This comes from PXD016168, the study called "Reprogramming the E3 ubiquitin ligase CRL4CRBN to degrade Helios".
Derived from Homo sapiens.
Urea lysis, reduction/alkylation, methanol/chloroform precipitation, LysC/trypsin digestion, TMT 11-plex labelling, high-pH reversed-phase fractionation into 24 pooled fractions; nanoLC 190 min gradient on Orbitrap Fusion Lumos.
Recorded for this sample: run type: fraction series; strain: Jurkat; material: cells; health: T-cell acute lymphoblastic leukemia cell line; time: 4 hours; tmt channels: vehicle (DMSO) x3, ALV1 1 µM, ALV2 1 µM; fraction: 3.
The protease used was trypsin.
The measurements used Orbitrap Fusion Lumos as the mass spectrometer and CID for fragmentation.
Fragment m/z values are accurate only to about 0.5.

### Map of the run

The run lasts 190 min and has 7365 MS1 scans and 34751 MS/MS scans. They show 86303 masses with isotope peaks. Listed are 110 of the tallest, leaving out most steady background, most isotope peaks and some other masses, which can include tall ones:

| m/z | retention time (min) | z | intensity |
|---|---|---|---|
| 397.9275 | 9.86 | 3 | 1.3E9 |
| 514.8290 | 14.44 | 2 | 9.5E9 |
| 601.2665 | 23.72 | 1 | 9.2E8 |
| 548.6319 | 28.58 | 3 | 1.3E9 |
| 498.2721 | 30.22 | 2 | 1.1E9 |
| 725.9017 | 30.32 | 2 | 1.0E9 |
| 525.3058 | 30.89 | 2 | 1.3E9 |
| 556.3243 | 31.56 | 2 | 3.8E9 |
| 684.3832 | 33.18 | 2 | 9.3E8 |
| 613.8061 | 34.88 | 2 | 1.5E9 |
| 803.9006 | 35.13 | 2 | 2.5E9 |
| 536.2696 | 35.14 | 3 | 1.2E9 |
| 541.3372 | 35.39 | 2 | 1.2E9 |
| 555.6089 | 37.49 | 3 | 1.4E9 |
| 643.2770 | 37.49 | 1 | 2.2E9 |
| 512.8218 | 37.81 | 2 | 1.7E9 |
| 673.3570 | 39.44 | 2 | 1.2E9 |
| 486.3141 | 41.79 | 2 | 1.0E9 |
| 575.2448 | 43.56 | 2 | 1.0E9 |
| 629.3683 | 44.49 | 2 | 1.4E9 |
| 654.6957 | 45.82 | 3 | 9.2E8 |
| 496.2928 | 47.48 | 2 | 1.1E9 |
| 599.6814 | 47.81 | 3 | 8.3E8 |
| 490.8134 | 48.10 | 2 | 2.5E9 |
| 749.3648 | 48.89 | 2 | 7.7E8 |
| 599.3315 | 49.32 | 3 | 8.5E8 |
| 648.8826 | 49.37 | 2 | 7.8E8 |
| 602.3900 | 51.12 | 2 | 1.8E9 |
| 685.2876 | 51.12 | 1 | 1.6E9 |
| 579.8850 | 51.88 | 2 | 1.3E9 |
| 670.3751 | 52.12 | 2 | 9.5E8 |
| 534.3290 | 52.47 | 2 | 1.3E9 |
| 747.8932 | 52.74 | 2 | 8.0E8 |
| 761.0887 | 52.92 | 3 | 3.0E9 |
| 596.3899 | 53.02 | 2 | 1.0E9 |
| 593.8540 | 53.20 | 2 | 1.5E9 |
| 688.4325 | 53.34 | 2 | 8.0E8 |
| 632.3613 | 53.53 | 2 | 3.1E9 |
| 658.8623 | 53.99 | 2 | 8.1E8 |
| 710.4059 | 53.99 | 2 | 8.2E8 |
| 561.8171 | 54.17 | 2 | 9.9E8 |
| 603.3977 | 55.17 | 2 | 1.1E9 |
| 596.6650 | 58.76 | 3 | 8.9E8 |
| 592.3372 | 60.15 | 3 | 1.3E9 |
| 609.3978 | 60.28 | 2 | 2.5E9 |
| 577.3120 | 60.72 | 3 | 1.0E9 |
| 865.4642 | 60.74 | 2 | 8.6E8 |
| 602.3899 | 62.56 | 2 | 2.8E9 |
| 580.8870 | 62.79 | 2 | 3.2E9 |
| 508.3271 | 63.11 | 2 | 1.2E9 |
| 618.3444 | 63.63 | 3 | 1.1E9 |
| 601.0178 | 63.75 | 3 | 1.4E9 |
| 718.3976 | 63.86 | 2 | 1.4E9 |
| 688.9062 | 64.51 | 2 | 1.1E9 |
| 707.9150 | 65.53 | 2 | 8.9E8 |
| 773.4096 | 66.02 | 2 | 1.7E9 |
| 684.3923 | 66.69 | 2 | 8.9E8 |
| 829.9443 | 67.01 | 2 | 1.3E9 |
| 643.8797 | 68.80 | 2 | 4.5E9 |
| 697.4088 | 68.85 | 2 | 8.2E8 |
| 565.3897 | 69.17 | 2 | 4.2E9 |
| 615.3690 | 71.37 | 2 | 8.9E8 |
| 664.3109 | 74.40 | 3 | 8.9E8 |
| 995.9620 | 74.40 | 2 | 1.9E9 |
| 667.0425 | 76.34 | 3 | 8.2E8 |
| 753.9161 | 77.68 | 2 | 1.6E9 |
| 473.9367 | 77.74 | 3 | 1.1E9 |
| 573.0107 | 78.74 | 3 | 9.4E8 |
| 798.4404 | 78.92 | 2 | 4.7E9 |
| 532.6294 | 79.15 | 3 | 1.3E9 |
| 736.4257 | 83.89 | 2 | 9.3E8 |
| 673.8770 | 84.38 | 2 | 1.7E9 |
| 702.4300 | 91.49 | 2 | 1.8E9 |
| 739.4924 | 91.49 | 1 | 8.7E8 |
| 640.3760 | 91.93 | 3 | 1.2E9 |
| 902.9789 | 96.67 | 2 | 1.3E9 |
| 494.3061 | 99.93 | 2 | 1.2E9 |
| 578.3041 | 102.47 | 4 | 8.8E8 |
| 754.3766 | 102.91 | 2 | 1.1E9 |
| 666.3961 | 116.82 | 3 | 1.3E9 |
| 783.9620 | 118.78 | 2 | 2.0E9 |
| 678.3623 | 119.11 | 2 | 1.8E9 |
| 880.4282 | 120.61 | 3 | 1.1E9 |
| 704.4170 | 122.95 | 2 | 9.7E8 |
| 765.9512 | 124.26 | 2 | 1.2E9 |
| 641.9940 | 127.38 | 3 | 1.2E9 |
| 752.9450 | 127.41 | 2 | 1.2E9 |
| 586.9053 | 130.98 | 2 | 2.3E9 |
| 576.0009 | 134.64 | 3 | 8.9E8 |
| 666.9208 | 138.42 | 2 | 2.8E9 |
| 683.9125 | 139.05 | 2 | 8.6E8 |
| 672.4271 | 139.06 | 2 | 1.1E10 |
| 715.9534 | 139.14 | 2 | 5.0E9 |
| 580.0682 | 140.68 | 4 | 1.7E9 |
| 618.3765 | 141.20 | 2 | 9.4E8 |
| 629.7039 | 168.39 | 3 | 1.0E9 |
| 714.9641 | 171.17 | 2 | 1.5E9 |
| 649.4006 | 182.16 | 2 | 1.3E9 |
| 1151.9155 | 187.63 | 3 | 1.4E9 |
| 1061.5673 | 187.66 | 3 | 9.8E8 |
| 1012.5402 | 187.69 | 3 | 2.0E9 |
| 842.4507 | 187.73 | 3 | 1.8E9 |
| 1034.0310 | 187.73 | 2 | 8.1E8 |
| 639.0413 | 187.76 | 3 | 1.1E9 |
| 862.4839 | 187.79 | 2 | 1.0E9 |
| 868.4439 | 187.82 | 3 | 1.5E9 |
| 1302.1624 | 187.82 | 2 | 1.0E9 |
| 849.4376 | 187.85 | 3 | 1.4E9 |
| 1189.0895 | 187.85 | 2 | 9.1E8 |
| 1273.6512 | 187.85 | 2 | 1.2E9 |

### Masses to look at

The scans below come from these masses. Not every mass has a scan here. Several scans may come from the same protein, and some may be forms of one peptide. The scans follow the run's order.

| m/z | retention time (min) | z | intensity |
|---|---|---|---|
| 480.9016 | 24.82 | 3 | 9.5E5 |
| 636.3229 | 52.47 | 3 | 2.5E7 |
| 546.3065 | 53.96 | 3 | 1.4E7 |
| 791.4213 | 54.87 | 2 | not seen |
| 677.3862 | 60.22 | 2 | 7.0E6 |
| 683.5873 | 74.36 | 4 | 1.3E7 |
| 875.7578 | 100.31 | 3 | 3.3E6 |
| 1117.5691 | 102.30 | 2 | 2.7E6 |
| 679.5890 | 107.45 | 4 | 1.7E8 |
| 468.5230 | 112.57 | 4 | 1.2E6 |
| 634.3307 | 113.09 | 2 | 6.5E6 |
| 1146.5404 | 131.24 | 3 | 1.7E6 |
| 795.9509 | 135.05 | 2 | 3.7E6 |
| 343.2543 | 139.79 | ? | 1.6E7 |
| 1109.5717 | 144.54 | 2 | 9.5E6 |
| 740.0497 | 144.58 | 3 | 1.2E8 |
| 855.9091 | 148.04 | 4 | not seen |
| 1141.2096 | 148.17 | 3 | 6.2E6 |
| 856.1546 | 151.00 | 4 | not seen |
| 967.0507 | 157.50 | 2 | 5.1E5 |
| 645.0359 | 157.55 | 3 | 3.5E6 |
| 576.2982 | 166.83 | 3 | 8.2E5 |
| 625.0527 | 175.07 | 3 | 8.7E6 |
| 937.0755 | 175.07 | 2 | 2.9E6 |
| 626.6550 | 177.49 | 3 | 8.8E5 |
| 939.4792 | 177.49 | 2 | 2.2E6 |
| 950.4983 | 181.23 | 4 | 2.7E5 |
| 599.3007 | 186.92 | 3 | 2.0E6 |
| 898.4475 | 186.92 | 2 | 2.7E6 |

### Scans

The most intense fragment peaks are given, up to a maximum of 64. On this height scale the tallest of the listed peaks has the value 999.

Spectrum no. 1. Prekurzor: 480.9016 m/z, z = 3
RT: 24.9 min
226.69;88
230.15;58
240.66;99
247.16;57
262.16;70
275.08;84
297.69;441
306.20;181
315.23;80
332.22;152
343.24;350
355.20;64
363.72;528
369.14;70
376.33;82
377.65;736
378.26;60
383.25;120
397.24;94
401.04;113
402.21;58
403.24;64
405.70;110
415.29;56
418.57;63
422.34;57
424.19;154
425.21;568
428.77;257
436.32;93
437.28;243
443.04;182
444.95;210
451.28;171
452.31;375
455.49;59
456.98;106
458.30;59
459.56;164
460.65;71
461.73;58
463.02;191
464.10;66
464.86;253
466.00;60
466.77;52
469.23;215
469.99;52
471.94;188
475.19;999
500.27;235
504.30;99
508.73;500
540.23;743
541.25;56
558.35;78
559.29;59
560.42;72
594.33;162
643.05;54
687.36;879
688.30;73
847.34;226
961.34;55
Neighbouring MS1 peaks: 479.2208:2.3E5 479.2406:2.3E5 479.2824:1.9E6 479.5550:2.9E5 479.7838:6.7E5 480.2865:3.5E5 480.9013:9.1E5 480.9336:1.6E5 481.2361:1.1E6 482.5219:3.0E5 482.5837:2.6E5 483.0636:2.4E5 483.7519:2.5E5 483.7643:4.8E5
Sequences that fit:
1. [TMT6plex]-LHNC[Carbamidomethyl]FDYSR (confidence 99%)
Peak annotations: b2++ (240.66); y2+ (262.16); b3++ (297.69); a1+ (315.23); b1+ (343.24); b4++ (377.65); y6++ (424.19); y3+ (425.21); b5++ (451.28); a2+ (452.31); prec-H2O+++ (475.19); b6++ (508.73); y4+ (540.23); y4+ 13C (541.25); b3+ (594.33); y5+ (687.36); y5+ 13C (688.30); y6+ (847.34); y7+ (961.34)

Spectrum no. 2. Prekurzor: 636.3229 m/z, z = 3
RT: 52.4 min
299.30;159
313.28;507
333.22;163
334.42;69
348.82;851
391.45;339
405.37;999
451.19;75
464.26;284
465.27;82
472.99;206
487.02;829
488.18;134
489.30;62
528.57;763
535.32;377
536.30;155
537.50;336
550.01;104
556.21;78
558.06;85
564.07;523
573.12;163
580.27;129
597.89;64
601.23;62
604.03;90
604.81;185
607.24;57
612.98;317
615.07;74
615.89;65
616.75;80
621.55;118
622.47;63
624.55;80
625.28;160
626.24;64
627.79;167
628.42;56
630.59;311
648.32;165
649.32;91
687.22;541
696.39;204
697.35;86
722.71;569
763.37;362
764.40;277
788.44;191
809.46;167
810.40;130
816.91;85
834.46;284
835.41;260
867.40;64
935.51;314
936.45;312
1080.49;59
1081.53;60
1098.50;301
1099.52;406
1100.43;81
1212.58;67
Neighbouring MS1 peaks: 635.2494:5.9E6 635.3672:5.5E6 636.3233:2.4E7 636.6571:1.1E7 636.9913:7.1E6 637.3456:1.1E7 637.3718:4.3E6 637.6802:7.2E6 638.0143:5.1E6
Sequences that fit:
1. [TMT6plex]-EEHAIYTADLAMGTR (confidence 99%)
Peak annotations: b3++ (313.28); y3+ (333.22); b4++ (348.82); b5++ (405.37); y4+ (464.26); y4+ 13C (465.27); b6++ (487.02); y5+ (535.32); y5+ 13C (536.30); b7++ (537.50); y10++ (550.01); b8-H2O++ (564.07); b8++ (573.12); b9-H2O++ (621.55); b3+ (625.28); b3+ 13C (626.24); y6+ (648.32); y6+ 13C (649.32); b10++ (687.22); b4+ (696.39); b4+ 13C (697.35); b11++ (722.71); y7+ (763.37); b5+ (809.46); y8+ (834.46); y9+ (935.51); y10-H2O+ (1080.49); y10-NH3+ (1081.53); y10+ (1098.50)

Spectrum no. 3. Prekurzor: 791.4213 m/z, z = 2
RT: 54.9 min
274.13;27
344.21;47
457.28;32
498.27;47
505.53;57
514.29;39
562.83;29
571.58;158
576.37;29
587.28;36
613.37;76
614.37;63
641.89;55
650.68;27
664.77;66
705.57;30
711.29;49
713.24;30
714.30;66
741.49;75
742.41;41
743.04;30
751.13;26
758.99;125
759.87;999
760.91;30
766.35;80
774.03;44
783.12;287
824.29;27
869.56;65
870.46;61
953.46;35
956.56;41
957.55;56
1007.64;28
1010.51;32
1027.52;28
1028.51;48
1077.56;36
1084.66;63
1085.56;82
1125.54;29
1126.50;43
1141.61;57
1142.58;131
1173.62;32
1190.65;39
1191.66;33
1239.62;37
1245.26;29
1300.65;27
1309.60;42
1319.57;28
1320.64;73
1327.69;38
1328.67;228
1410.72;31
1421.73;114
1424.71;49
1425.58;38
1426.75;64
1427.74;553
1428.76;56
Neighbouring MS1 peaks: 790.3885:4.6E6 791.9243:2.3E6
Sequences that fit:
1. [TMT6plex]-NLGVQQSQGWVH (confidence 99%)
Peak annotations: b1+ (344.21); b2+ (457.28); y4+ (498.27); b3+ (514.29); b4+ (613.37); b5+ (741.49); b5+ 13C (742.41); y7-NH3+ (824.29); b6+ (869.56); b7+ (956.56); b8+ (1084.66); y10+ (1125.54); b9+ (1141.61); b10+ (1327.69); b11+ (1426.75)

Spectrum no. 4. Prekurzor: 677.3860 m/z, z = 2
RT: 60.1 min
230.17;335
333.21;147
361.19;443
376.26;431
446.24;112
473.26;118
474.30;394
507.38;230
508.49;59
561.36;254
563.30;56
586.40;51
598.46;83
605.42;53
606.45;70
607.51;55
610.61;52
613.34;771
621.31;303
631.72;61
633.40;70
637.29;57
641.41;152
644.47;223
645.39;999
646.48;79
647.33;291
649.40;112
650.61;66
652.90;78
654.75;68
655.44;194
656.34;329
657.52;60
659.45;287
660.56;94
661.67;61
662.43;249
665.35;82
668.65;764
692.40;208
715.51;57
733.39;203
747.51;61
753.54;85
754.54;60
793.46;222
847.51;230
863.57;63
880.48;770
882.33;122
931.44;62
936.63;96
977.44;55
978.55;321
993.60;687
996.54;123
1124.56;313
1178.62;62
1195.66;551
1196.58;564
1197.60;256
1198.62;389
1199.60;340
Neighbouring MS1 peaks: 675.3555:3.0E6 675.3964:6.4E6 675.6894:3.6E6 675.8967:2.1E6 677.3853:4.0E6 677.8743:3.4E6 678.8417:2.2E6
Sequences that fit:
1. [TMT6plex]-MLSTANMK[TMT6plex] (confidence 99%)
Peak annotations: a1+ (333.21); b1+ (361.19); y1+ (376.26); a2+ (446.24); b2+ (474.30); y2+ (507.38); y2+ 13C (508.49); b3+ (561.36); y3+ (621.31); b4-H2O+ (644.47); b4+ (662.43); prec-H2O++ (668.65); y4+ (692.40); b5-H2O+ (715.51); b5+ (733.39); y5+ (793.46); b6+ (847.51); y6-NH3+ (863.57); y6+ (880.48); b7+ (978.55); y7+ (993.60)

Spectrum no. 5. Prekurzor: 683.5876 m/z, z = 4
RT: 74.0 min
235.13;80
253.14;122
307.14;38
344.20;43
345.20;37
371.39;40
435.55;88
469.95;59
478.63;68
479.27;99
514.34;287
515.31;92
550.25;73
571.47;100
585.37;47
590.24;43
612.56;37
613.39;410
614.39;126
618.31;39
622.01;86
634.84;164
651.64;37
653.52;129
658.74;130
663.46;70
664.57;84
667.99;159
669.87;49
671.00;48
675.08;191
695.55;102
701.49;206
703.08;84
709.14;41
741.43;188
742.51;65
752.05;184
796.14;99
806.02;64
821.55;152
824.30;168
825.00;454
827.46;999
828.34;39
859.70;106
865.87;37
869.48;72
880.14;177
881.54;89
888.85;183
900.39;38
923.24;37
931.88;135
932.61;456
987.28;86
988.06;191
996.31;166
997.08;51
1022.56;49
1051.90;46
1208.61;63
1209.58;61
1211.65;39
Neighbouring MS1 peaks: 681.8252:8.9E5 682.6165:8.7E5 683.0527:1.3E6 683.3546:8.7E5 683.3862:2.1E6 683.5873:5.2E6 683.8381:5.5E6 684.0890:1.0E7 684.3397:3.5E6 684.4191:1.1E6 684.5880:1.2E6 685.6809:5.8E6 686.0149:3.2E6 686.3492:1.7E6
Compared with scan 3, this peptide measures about 1149.49 Da heavier. The peaks in common include scan 3's b1+, b3+, b4+, b5+ and b6+.
Sequences that fit:
1. [TMT6plex]-NLGVQQSQGWVHYM[Oxidation]IHEPEPH (confidence 99%)
Peak annotations: y2-H2O+ (235.13); y2+ (253.14); b1+ (344.20); y4+ (479.27); b3+ (514.34); b3+ 13C (515.31); b9++ (571.47); y5-H2O+ (590.24); b4+ (613.39); b4+ 13C (614.39); y15+++ (622.01); y10++ (653.52); b10++ or y16+++ (664.57); y11++ (703.08); b5+ (741.43); b5+ 13C (742.51); b17+++ (752.05); y12++ (796.14); y13++ (824.30); b19+++ (827.46); b20+++ (859.70); b6+ (869.48); y14++ (888.85); y15++ (931.88); y16++ (996.31)

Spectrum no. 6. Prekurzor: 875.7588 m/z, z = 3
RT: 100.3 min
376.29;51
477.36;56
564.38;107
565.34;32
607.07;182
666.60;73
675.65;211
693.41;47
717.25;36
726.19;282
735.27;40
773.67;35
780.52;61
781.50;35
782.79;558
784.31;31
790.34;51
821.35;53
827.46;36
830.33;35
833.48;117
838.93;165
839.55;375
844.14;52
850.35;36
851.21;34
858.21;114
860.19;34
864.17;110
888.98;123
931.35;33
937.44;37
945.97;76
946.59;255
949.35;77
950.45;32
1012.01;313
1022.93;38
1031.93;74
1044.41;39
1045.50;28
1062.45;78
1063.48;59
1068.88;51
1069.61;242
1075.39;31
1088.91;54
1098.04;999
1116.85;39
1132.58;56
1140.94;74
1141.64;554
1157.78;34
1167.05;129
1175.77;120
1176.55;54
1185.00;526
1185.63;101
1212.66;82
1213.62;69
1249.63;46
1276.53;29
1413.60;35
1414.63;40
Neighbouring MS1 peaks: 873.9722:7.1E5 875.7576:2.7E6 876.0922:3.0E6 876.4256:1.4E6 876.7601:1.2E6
Sequences that fit:
1. GAESSGDMDVLLTHPSFTSESTK[TMT6plex] (confidence 99%)
Peak annotations: y1+ (376.29); y2+ (477.36); y3+ (564.38); y3+ 13C (565.34); y9++ (607.07); y10++ (675.65); y4+ (693.41); b8-H2O+ (717.25); y11++ or y18-H2O+++ (726.19); b8+ (735.27); y5+ (780.52); y5+ 13C (781.50); y12++ (782.79); y21+++ (833.48); y13++ (838.93); b9+ (850.35); b17-H2O++ (864.17); y14++ (888.98); b10-H2O+ (931.35); y15++ (945.97); b10+ (949.35); b10+ 13C (950.45); y16++ (1012.01); b11-H2O+ (1044.41); b11-H2O+ 13C (1045.50); b11+ (1062.45); b11+ 13C (1063.48); y18++ (1098.04); y20-H2O++ (1175.77); y20++ (1185.00); y9+ (1212.66); y9+ 13C (1213.62); b13+ (1276.53); b14+ (1413.60)

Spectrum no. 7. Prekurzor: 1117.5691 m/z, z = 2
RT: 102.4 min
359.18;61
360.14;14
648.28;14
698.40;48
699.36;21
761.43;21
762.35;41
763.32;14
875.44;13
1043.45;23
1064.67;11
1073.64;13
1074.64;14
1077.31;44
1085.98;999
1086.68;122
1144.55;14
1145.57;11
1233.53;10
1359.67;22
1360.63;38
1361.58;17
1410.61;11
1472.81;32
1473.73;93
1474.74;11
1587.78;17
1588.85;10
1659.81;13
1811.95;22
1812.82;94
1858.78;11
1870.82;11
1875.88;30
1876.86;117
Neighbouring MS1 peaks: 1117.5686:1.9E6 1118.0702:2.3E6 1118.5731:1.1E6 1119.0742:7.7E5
Sequences that fit:
1. [TMT6plex]-AM[Oxidation]QADISQAAQILSSDPSR (confidence 99%)
Peak annotations: y3+ (359.18); y3+ 13C (360.14); y6+ (648.28); y7+ (761.43); b5+ (762.35); b5+ 13C (763.32); b6+ (875.44); y13+ (1359.67); b11+ (1360.63); b11+ 13C (1361.58); y14+ (1472.81); b12+ (1473.73); b12+ 13C (1474.74); b16+ (1875.88)

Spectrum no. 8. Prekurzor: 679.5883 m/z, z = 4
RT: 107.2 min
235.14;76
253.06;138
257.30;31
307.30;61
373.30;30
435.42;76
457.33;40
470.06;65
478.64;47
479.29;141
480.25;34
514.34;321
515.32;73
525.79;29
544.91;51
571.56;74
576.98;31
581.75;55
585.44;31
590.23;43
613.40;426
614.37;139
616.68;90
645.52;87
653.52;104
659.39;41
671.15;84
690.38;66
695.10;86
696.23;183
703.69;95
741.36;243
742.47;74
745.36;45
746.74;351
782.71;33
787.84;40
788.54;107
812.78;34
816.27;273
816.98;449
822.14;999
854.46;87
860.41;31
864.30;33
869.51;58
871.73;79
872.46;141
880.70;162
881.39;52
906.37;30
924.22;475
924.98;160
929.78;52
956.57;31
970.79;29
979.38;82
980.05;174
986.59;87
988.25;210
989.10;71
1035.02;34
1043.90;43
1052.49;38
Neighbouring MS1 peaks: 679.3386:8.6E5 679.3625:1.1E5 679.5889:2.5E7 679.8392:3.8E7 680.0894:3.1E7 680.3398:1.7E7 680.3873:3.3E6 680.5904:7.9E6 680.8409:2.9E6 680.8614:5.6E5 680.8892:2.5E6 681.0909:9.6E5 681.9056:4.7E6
Against scan 5, the neutral mass is about 16.00 Da lighter. Shared peaks include scan 5's b3+, b4+, b5+, b6+, y2+ and y4+. Shifted by that mass, divided by the ion's charge: that scan's b17+++ to 746.74, b19+++ to 822.14, b20+++ to 854.46, y10++ to 645.52, y11++ to 695.10.
Sequences that fit:
1. [TMT6plex]-NLGVQQSQGWVHYMIHEPEPH (confidence 99%)
Peak annotations: y2-H2O+ (235.14); y2+ (253.06); b2+ (457.33); y4+ (479.29); y4+ 13C (480.25); b3+ (514.34); b3+ 13C (515.32); y5-H2O+ (590.23); b4+ (613.40); b4+ 13C (614.37); y15+++ (616.68); y10++ (645.52); y11++ (695.10); b16+++ (703.69); b5+ (741.36); b5+ 13C (742.47); y6+ (745.36); b17+++ (746.74); y12++ (787.84); b19+++ (822.14); b20+++ (854.46); b6+ (869.51); y14++ (880.70); y15++ (924.22); b7+ (956.57); y16++ (988.25)

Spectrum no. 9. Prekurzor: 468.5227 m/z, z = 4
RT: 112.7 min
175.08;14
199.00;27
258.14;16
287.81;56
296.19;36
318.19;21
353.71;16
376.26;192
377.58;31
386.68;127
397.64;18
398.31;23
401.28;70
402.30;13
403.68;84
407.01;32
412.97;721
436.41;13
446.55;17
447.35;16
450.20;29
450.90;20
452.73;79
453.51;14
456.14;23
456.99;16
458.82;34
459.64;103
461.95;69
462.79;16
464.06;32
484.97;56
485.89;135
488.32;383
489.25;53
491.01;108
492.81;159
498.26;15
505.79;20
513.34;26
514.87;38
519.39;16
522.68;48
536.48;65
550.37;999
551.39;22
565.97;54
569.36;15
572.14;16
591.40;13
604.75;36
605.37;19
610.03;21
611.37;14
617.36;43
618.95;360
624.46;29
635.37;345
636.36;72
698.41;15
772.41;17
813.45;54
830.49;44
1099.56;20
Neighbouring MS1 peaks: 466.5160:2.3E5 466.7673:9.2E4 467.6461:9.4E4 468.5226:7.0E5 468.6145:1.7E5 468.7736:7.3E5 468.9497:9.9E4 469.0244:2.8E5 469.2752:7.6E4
Sequences that fit:
1. [TMT6plex]-REILSAAEHFSIIR (confidence 99%)
Peak annotations: y5++ (318.19); y6++ (386.68); y3+ (401.28); y3+ 13C (402.30); b9+++ (412.97); b7++ (485.89); y4+ (488.32); y4+ 13C (489.25); b11+++ (491.01); y9-H2O++ (513.34); b8++ (550.37); y10++ (565.97); y5-H2O+ (617.36); b9++ (618.95); y5+ (635.37); y5+ 13C (636.36); b8+ (1099.56)

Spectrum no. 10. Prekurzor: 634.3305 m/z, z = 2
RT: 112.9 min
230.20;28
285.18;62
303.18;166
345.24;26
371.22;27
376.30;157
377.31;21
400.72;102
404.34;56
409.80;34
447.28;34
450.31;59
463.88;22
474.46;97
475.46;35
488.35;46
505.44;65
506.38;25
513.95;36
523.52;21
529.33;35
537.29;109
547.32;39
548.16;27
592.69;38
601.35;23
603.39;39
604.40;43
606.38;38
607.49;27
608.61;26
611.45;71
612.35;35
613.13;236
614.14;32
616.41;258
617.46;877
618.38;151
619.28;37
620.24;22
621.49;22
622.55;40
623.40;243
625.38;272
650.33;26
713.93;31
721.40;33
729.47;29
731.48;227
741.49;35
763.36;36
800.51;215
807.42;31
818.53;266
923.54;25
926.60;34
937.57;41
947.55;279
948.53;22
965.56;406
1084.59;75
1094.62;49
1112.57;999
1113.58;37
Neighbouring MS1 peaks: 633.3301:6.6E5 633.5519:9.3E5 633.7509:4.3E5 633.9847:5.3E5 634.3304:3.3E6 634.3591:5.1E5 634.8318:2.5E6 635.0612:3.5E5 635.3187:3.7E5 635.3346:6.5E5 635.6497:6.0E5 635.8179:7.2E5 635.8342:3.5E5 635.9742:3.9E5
Sequences that fit:
1. [TMT6plex]-DTTALSFFH (confidence 99%)
Peak annotations: y2-H2O+ (285.18); y2+ (303.18); b1+ (345.24); y3+ (450.31); b3-H2O+ (529.33); y4+ (537.29); b3+ (547.32); b4+ (618.38); b4+ 13C (619.28); prec-H2O++ (625.38); y5+ (650.33); y6+ (721.40); b5+ (731.48); b6-H2O+ (800.51); b6+ (818.53); y8+ (923.54); a7+ (937.57); b7-H2O+ (947.55); b7-H2O+ 13C (948.53); b7+ (965.56); a8+ (1084.59); b8-H2O+ (1094.62); b8+ (1112.57); b8+ 13C (1113.58)

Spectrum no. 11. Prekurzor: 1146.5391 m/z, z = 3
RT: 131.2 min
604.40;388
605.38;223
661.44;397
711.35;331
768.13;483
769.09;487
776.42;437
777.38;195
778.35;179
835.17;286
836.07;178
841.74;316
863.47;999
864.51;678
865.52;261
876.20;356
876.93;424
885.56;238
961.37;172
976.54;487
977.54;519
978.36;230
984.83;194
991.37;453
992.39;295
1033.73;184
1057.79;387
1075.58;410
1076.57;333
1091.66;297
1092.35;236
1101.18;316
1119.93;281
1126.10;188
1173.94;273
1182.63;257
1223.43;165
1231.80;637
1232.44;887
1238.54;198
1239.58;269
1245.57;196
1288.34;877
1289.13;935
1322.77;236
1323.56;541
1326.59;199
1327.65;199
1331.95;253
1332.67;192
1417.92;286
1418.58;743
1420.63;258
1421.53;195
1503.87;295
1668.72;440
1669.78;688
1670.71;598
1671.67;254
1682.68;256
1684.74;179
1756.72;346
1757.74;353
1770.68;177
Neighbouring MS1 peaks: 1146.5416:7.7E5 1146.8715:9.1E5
Sequences that fit:
1. [TMT6plex]-GHM[Oxidation]VAGYAC[Carbamidomethyl]Q[Deamidated]VDFSPDMSYVISGDGNGK[TMT6plex] (confidence 75%)
Peak annotations: y4+ (604.40); b10++ (661.44); y6+ (776.42); y6+ 13C (777.38); y14++ (835.17); y7+ (863.47); y7+ 13C (864.51); b14++ (885.56); b7+ (961.37); y8+ (976.54); b16++ (991.37); y9+ (1075.58); y9+ 13C (1076.57); b18-H2O++ (1091.66); b20++ (1231.80); y10+ (1238.54); b21++ (1288.34); b22-H2O++ (1322.77); b22++ (1331.95); b24++ (1417.92); b11+ (1420.63); b11+ 13C (1421.53); y14+ (1668.72); b13+ (1682.68)

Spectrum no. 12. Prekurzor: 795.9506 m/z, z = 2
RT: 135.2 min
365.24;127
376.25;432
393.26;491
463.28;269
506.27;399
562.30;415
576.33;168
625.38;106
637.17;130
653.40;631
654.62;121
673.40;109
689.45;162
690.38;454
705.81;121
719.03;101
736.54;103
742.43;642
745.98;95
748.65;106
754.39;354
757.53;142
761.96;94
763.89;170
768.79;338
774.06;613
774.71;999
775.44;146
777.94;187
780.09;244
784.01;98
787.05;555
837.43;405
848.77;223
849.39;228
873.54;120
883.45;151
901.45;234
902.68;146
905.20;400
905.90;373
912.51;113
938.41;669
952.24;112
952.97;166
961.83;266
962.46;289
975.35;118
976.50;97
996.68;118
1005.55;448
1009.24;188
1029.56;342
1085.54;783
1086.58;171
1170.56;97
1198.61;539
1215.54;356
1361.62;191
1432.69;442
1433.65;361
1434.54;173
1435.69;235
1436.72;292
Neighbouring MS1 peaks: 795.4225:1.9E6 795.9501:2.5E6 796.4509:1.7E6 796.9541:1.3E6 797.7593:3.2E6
Sequences that fit:
1. [TMT6plex]-YLFTFQGEK[TMT6plex] (confidence 99%)
Peak annotations: a1+ (365.24); y1+ (376.25); b1+ (393.26); b2+ (506.27); y3+ (562.30); a3+ (625.38); b3+ (653.40); y4+ (690.38); b4+ (754.39); prec-H2O++ (787.05); y5+ (837.43); b5-H2O+ (883.45); b5+ (901.45); y6+ (938.41); b6+ (1029.56); y7+ (1085.54); b7+ (1086.58); y8+ (1198.61); b8+ (1215.54)

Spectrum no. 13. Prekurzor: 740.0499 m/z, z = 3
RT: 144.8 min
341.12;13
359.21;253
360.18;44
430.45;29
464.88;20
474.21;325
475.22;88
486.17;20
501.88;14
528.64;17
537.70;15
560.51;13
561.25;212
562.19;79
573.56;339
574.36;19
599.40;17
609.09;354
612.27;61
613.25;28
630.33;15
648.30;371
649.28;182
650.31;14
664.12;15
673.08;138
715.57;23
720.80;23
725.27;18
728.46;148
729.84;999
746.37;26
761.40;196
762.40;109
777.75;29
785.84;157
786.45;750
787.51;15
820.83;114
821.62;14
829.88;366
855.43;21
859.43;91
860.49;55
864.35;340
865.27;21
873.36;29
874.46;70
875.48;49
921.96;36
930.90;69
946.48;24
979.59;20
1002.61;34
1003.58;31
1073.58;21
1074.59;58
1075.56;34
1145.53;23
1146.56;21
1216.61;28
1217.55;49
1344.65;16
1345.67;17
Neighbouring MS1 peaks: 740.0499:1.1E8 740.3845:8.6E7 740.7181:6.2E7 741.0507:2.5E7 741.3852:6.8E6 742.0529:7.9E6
Compared with scan 7, the neutral mass is about 16.00 Da lighter. The peaks in common include scan 7's y3+, y6+ and y7+. Shifted by that mass: that scan's b5+ to 746.37, b6+ to 859.43, b11+ to 1344.65.
Sequences that fit:
1. [TMT6plex]-AMQADISQAAQILSSDPSR (confidence 99%)
Peak annotations: y3+ (359.21); y3+ 13C (360.18); y4+ (474.21); y4+ 13C (475.22); y5+ (561.25); y5+ 13C (562.19); b9++ (573.56); b10++ (609.09); y6+ (648.30); y6+ 13C (649.28); b11++ (673.08); b12++ (729.84); b5+ (746.37); y7+ (761.40); y7+ 13C (762.40); b13++ or y15-NH3++ (785.84); y16++ (829.88); b6+ (859.43); b6+ 13C (860.49); y8+ (874.46); y8+ 13C (875.48); b7+ (946.48); y9+ (1002.61); y10+ (1073.58); b8+ (1074.59); b8+ 13C (1075.56); b9+ (1145.53); b10+ (1216.61); b11+ (1344.65); b11+ 13C (1345.67)

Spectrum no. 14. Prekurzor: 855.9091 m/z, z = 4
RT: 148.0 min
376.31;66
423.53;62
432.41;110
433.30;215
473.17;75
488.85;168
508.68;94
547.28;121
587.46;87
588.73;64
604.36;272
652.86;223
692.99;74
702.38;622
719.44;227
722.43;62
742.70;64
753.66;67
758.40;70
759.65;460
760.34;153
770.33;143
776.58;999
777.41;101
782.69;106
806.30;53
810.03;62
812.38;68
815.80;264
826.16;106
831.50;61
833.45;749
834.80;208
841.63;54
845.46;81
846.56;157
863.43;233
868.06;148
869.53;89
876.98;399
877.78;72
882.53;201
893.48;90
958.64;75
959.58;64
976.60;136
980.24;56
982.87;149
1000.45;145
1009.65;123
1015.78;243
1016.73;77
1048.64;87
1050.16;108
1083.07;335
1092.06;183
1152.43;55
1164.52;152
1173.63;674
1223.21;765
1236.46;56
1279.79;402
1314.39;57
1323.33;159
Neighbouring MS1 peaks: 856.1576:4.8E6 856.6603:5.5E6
Sequences that fit:
1. [TMT6plex]-GHMVAGYAC[Carbamidomethyl]QVDFSPDMSYVISGDGNGK[TMT6plex] (confidence 99%)
Peak annotations: y1+ (376.31); y7++ (432.41); y2+ (433.30); b7++ (473.17); y8++ (488.85); b8++ (508.68); y3+ (547.28); b9++ (588.73); y4+ (604.36); b10++ (652.86); b11++ or y5-NH3+ (702.38); y5+ (719.44); y6-H2O+ (758.40); b12++ (760.34); y6+ (776.58); y6+ 13C (777.41); b13++ (833.45); y14++ (834.80); y7-H2O+ (845.46); y7+ (863.43); b14-H2O++ (868.06); y15-H2O++ (869.53); b14++ (876.98); y8+ (976.60); b16++ (982.87); y17-H2O++ (1000.45); y17++ (1009.65); b17++ (1048.64); y18-H2O++ (1050.16); b18-H2O++ (1083.07); b18++ (1092.06); b19-H2O++ (1164.52); b19++ (1173.63); b20++ (1223.21); b21++ (1279.79); b22++ (1323.33)

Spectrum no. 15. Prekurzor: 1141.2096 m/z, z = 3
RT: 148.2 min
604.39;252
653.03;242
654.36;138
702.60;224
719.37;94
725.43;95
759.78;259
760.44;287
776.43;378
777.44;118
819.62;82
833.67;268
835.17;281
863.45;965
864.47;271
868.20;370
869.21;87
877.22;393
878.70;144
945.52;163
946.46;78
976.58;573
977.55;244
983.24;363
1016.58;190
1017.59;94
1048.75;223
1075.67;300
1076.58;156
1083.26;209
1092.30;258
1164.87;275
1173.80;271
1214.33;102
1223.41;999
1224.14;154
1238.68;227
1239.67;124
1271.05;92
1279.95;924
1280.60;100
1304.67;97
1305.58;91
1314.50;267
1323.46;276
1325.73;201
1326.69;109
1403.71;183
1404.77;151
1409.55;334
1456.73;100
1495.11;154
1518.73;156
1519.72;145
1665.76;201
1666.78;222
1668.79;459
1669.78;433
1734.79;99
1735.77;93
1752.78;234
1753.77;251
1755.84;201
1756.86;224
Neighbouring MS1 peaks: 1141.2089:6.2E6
Sequences that fit:
1. [TMT6plex]-GHMVAGYAC[Carbamidomethyl]QVDFSPDMSYVISGDGNGK[TMT6plex] at M+1 (confidence 90%)
2. [TMT6plex]-GHMVAGYAC[Carbamidomethyl]Q[Deamidated]VDFSPDMSYVISGDGNGK[TMT6plex] (confidence 5%)
Either deamidation, or the instrument picked a heavier isotope.
Peak annotations under the best match: y4+ (604.39); b10++ (653.03); b4+ (654.36); b11++ (702.60); y5+ (719.37); b5+ (725.43); y6+ (776.43); y6+ 13C (777.44); b13++ (833.67); y14++ (835.17); y7+ (863.45); y7+ 13C (864.47); b14-H2O++ (868.20); b14++ (877.22); y15++ (878.70); b7+ (945.52); b7+ 13C (946.46); y8+ (976.58); y8+ 13C (977.55); b16++ (983.24); b8+ (1016.58); b8+ 13C (1017.59); b17++ (1048.75); y9+ (1075.67); y9+ 13C (1076.58); b18++ (1092.30); b19++ (1173.80); b20++ (1223.41); y10+ (1238.68); y10+ 13C (1239.67); b21++ (1279.95); b10+ (1304.67); b10+ 13C (1305.58); b22++ (1323.46); y11+ (1325.73); y11+ 13C (1326.69); b11+ (1403.71); b11+ 13C (1404.77); b24++ (1409.55); y12+ (1456.73); b12+ (1518.73); b12+ 13C (1519.72); b13+ (1665.76); b13+ 13C (1666.78); y14+ (1668.79); y14+ 13C (1669.78); b14-H2O+ (1734.79); b14-H2O+ 13C (1735.77); b14+ (1752.78); b14+ 13C (1753.77); y15+ (1755.84); y15+ 13C (1756.86)

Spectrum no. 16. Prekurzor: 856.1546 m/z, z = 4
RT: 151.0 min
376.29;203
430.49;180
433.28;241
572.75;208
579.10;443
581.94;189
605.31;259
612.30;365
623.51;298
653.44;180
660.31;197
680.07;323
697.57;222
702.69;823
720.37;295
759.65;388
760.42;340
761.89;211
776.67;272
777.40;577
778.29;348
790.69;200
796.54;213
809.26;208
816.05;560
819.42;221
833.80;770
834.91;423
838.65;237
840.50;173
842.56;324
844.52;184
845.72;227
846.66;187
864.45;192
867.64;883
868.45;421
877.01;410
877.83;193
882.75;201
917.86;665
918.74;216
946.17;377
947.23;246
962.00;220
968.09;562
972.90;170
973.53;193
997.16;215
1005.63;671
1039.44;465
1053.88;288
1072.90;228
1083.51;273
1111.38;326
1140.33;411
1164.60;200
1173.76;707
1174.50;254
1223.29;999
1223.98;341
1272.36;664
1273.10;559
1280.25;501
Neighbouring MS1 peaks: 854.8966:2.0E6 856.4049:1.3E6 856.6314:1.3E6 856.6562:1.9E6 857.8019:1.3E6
Compared with scan 14, this peptide measures about 0.98 Da heavier. Recurring here: scan 14's b14++, b19++, b20++, y1+ and y2+.
Sequences that fit:
1. [TMT6plex]-GHMVAGYAC[Carbamidomethyl]QVDFSPDMSYVISGDGN[Deamidated]GK[TMT6plex] (confidence 90%)
Peak annotations: y1+ (376.29); y2+ (433.28); y4+ (605.31); b11++ (702.69); y5+ (720.37); y6+ (777.40); y6+ 13C (778.29); y7+ (864.45); b14++ (877.01); b19-H2O++ (1164.60); b19++ (1173.76); b20++ (1223.29)

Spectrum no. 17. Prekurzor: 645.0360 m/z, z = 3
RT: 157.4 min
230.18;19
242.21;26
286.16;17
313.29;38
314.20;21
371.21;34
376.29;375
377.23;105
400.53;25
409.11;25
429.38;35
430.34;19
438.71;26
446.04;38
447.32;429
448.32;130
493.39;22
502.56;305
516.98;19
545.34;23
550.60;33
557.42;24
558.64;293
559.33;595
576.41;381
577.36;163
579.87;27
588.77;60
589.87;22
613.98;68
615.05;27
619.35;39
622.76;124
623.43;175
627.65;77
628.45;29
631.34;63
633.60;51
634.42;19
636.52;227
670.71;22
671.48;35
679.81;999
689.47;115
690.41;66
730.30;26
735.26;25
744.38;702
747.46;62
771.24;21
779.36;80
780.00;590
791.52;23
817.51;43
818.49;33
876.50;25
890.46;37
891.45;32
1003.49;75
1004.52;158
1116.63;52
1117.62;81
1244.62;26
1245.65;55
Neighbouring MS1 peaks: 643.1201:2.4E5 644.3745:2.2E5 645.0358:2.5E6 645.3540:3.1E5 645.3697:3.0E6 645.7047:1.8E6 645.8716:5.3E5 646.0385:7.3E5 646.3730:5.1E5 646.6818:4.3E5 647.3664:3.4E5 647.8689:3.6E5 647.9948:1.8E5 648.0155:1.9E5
Sequences that fit:
1. [TMT6plex]-ESVSEELLQLEAK[TMT6plex] (confidence 99%)
Peak annotations: y1+ (376.29); y1+ 13C (377.23); y2+ (447.32); y2+ 13C (448.32); b7-H2O++ (493.39); b7++ (502.56); b3+ (545.34); b8++ (558.64); y3+ (576.41); y3+ 13C (577.36); b9-H2O++ (613.98); b9++ (622.76); y4-H2O+ (671.48); b10++ (679.81); y4+ (689.47); y4+ 13C (690.41); y11++ or b11++ (744.38); y5+ (817.51); b6+ (890.46); b7+ (1003.49); b8+ (1116.63); b9+ (1244.62)

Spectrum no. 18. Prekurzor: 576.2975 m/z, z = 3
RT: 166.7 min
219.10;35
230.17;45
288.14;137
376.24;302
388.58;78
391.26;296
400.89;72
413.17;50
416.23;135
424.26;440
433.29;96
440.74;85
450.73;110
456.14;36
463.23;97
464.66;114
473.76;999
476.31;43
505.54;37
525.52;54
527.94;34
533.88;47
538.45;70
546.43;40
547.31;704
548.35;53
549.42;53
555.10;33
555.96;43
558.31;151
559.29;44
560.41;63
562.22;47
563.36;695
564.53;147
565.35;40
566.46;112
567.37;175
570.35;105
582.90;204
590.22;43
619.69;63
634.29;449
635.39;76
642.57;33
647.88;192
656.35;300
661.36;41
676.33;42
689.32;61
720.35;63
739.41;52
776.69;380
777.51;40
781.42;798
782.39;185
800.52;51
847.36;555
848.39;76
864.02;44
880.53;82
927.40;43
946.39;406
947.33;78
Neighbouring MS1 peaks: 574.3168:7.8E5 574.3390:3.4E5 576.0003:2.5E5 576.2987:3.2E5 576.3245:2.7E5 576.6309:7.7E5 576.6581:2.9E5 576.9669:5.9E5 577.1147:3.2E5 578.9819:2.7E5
Sequences that fit:
1. [TMT6plex]-DMNADAVFAFQLR (confidence 99%)
Peak annotations: y2+ (288.14); y6++ (391.26); y3+ (416.23); b6++ (424.26); y7++ (440.74); b7-H2O++ (464.66); b7++ (473.76); y9++ (533.88); b8++ (547.31); a3+ (562.22); y4+ (563.36); y4+ 13C (564.53); prec-H2O+++ (570.35); b9++ (582.90); b3+ (590.22); y5+ (634.29); y5+ 13C (635.39); b10++ (656.35); b4+ (661.36); b11++ (720.35); b12++ (776.69); y6+ (781.42); y6+ 13C (782.39); b6+ (847.36); b6+ 13C (848.39); y7+ (880.53); b7+ (946.39); b7+ 13C (947.33)

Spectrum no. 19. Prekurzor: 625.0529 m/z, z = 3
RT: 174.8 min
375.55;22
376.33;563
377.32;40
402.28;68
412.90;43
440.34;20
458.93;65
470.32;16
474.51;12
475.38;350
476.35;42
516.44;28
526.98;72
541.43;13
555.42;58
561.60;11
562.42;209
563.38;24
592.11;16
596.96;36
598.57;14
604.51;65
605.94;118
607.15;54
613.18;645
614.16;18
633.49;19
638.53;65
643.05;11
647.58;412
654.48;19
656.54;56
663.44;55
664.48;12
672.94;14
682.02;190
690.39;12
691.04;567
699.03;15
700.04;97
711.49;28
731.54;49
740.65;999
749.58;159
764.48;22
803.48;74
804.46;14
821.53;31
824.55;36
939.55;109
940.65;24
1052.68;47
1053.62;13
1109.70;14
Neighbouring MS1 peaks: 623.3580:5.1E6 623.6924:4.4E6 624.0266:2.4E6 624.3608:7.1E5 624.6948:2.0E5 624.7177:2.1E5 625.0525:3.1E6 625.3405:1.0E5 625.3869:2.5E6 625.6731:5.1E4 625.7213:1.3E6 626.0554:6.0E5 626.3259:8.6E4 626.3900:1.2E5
Sequences that fit:
1. [TMT6plex]-PITLGIDLGTTSVK[TMT6plex] (confidence 99%)
Peak annotations: y1+ (376.33); y1+ 13C (377.32); b2+ (440.34); y7-H2O++ (458.93); y2+ (475.38); y2+ 13C (476.35); y8-H2O++ (516.44); b8++ (526.98); b3+ (541.43); b9++ (555.42); y3+ (562.42); y3+ 13C (563.38); b10-H2O++ (596.96); b10++ (605.94); b11-H2O++ (647.58); b4+ (654.48); b11++ (656.54); y4+ (663.44); y4+ 13C (664.48); b12-H2O++ (691.04); b12++ (700.04); b5+ (711.49); b13-H2O++ (740.65); b13++ (749.58); y5+ (764.48); y6-H2O+ (803.48); y6-H2O+ 13C (804.46); y6+ (821.53); b6+ (824.55); b7+ (939.55); b7+ 13C (940.65); b8+ (1052.68); b8+ 13C (1053.62); b9+ (1109.70)

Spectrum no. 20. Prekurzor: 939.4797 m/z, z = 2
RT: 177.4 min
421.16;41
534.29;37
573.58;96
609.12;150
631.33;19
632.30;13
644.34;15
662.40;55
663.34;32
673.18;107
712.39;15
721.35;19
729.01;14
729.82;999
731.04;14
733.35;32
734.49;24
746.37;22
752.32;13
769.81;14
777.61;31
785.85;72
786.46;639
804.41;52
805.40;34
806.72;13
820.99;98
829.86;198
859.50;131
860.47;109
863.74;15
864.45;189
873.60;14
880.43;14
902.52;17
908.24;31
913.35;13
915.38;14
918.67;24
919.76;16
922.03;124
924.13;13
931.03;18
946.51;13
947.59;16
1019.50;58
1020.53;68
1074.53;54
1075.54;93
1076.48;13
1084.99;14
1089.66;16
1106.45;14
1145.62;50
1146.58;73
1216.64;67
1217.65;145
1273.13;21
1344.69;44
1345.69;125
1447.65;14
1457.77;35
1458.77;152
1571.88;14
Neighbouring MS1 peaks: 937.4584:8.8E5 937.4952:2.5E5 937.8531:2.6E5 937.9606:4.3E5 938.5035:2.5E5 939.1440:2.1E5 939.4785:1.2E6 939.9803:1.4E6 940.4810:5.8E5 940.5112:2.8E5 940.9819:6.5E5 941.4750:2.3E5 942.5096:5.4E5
Against scan 13, this peptide measures about 340.18 Da lighter. The peaks in common include that scan's b5+, b6+, b8+, b9+, b10+ and b11+. Moved by the same mass: scan 13's y7+ to 421.16 (y4+ here), y8+ to 534.29 (y5+ here), y9+ to 662.40 (y6+ here), y10+ to 733.35 (y7+ here).
Sequences that fit:
1. [TMT6plex]-AMQADISQAAQILSSD (confidence 99%)
Peak annotations: y4+ (421.16); y5+ (534.29); y6+ (662.40); y7+ (733.35); b5+ (746.37); y8-H2O+ (786.46); y8+ (804.41); y8+ 13C (805.40); b6+ (859.50); y10+ (1019.50); b8+ (1074.53); b9+ (1145.62); b10+ (1216.64); b11+ (1344.69); b12+ (1457.77)

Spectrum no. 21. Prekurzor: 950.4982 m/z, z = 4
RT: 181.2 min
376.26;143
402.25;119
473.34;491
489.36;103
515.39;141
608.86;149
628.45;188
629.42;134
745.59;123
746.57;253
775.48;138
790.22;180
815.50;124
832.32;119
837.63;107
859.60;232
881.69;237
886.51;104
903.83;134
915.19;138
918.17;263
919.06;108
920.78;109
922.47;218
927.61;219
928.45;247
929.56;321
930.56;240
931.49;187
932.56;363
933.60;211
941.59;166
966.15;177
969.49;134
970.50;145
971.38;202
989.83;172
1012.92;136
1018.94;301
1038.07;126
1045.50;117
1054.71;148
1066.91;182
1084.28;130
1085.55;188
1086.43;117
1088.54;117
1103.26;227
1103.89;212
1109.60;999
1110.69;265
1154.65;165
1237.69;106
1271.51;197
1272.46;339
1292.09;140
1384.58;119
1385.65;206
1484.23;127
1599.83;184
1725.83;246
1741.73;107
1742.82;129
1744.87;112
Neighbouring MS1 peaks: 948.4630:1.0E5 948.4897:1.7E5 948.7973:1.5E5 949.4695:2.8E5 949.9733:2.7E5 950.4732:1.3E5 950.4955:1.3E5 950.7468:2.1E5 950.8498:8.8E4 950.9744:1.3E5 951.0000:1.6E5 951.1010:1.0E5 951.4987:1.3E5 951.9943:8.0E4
Sequences that fit:
1. [TMT6plex]-RIEEFLAQFQSLDETK[TMT6plex]EEEDASGSQPK[TMT6plex] (confidence 99%)
Peak annotations: y1+ (376.26); y2+ (473.34); b8++ (608.86); b3+ (628.45); y5+ (745.59); b10++ (746.57); b11++ (790.22); y6-NH3+ (815.50); y6+ (832.32); b5-H2O+ or y7-NH3+ (886.51); y13++ (932.56); b15++ or b22+++ (1018.94); b23+++ (1038.07); y15++ (1054.71); b7+ (1088.54); b25+++ (1109.60); y17++ (1154.65); y19++ (1292.09); b21++ (1484.23); b24++ (1599.83); y12-H2O+ (1744.87)

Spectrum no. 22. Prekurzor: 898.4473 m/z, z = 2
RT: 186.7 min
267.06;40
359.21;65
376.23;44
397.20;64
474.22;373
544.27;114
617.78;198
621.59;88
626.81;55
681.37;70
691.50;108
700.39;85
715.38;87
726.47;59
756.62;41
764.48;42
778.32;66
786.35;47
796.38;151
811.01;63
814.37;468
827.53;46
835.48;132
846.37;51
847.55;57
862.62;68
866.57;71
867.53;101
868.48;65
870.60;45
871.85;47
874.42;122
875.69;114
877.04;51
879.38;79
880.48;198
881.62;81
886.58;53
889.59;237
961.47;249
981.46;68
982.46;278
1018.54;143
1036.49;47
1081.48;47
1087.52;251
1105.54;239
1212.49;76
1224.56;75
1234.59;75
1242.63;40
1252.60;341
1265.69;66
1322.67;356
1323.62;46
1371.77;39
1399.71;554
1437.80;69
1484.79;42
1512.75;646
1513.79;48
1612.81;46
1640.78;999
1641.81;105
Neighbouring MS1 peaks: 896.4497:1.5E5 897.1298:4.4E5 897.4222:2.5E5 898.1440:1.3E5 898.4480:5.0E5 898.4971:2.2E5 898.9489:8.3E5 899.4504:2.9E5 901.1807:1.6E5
Sequences that fit:
1. [TMT6plex]-EDGPSVFGSFFLQH (confidence 99%)
Peak annotations: y2-NH3+ (267.06); b1+ (359.21); y3+ (397.20); b2+ (474.22); y4+ (544.27); y5+ (691.50); b5+ (715.38); y6+ (778.32); a6+ (786.35); b6-H2O+ (796.38); b6+ (814.37); y7+ (835.48); prec-H2O++ (889.59); b7+ (961.47); y8+ (982.46); b8+ (1018.54); y9+ (1081.48); b9-H2O+ (1087.52); b9+ (1105.54); a10+ (1224.56); b10-H2O+ (1234.59); b10+ (1252.60); y11+ (1265.69); y12+ (1322.67); y12+ 13C (1323.62); a11+ (1371.77); b11+ (1399.71); y13+ (1437.80); a12+ (1484.79); b12+ (1512.75); b12+ 13C (1513.79); a13+ (1612.81); b13+ (1640.78); b13+ 13C (1641.81)

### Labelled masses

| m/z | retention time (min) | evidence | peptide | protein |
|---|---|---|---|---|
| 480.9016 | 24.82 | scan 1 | [TMT6plex]-LHNC[Carbamidomethyl]FDYSR | EXTL3 |
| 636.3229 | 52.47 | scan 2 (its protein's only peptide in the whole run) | [TMT6plex]-EEHAIYTADLAMGTR | TINF2 (rests on one peptide) |
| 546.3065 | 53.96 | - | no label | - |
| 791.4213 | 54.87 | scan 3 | [TMT6plex]-NLGVQQSQGWVH | CKS1B |
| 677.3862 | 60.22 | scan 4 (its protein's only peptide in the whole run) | [TMT6plex]-MLSTANMK[TMT6plex] | RFWD3 (rests on one peptide) |
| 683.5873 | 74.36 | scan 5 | [TMT6plex]-NLGVQQSQGWVHYM[Oxidation]IHEPEPH | CKS1B |
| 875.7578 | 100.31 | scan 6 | GAESSGDMDVLLTHPSFTSESTK[TMT6plex] | POLB |
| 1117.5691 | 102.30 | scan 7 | [TMT6plex]-AM[Oxidation]QADISQAAQILSSDPSR | TMPO |
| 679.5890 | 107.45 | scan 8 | [TMT6plex]-NLGVQQSQGWVHYMIHEPEPH | CKS1B |
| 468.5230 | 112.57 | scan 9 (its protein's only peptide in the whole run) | [TMT6plex]-REILSAAEHFSIIR | MEX3D (rests on one peptide) |
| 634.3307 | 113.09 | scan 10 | [TMT6plex]-DTTALSFFH | LRPPRC |
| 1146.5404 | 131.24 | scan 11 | [TMT6plex]-GHM[Oxidation]VAGYAC[Carbamidomethyl]Q[Deamidated]VDFSPDMSYVISGDGNGK[TMT6plex] (uncertain) | CDC40, if the peptide is right |
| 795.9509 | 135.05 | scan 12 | [TMT6plex]-YLFTFQGEK[TMT6plex] | EXTL3 |
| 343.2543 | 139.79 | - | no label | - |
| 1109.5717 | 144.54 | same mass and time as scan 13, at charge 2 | [TMT6plex]-AMQADISQAAQILSSDPSR | TMPO |
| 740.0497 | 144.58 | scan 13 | [TMT6plex]-AMQADISQAAQILSSDPSR | TMPO |
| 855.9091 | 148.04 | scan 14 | [TMT6plex]-GHMVAGYAC[Carbamidomethyl]QVDFSPDMSYVISGDGNGK[TMT6plex] | CDC40 |
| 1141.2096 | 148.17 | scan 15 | [TMT6plex]-GHMVAGYAC[Carbamidomethyl]QVDFSPDMSYVISGDGNGK[TMT6plex] at M+1 | CDC40 |
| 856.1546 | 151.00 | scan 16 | [TMT6plex]-GHMVAGYAC[Carbamidomethyl]QVDFSPDMSYVISGDGN[Deamidated]GK[TMT6plex] | CDC40 |
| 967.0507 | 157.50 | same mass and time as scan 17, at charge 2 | [TMT6plex]-ESVSEELLQLEAK[TMT6plex] | EXTL3 |
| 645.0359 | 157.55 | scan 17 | [TMT6plex]-ESVSEELLQLEAK[TMT6plex] | EXTL3 |
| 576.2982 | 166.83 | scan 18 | [TMT6plex]-DMNADAVFAFQLR | PAPSS1 |
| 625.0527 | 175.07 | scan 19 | [TMT6plex]-PITLGIDLGTTSVK[TMT6plex] | SHPK |
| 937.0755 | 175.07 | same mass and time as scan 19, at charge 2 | [TMT6plex]-PITLGIDLGTTSVK[TMT6plex] | SHPK |
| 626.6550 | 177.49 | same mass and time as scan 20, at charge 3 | [TMT6plex]-AMQADISQAAQILSSD | TMPO |
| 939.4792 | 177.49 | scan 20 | [TMT6plex]-AMQADISQAAQILSSD | TMPO |
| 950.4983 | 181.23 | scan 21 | [TMT6plex]-RIEEFLAQFQSLDETK[TMT6plex]EEEDASGSQPK[TMT6plex] | ORC3 |
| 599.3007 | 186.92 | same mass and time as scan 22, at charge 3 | [TMT6plex]-EDGPSVFGSFFLQH | LRPPRC |
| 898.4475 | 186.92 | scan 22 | [TMT6plex]-EDGPSVFGSFFLQH | LRPPRC |

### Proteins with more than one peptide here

- Scans 1, 12 and 17: 3 peptides of Exostosin-like 3 (EXTL3, O43909). These scans cover residues 87-99, 179-187 and 341-349 of its 919 residues.
- Scans 3, 5 and 8: 2 peptides of Cyclin-dependent kinases regulatory subunit 1 (CKS1B, P61024). These scans cover residues 45-65 of its 79 residues.
- Scans 7, 13 and 20: 2 peptides of Lamina-associated polypeptide 2, isoform alpha (TMPO, P42166). These scans cover residues 592-610 of its 694 residues.
- Scans 10 and 22: 2 peptides of Leucine-rich PPR motif-containing protein, mitochondrial (LRPPRC, P42704). These scans cover residues 366-379 and 783-791 of its 1394 residues.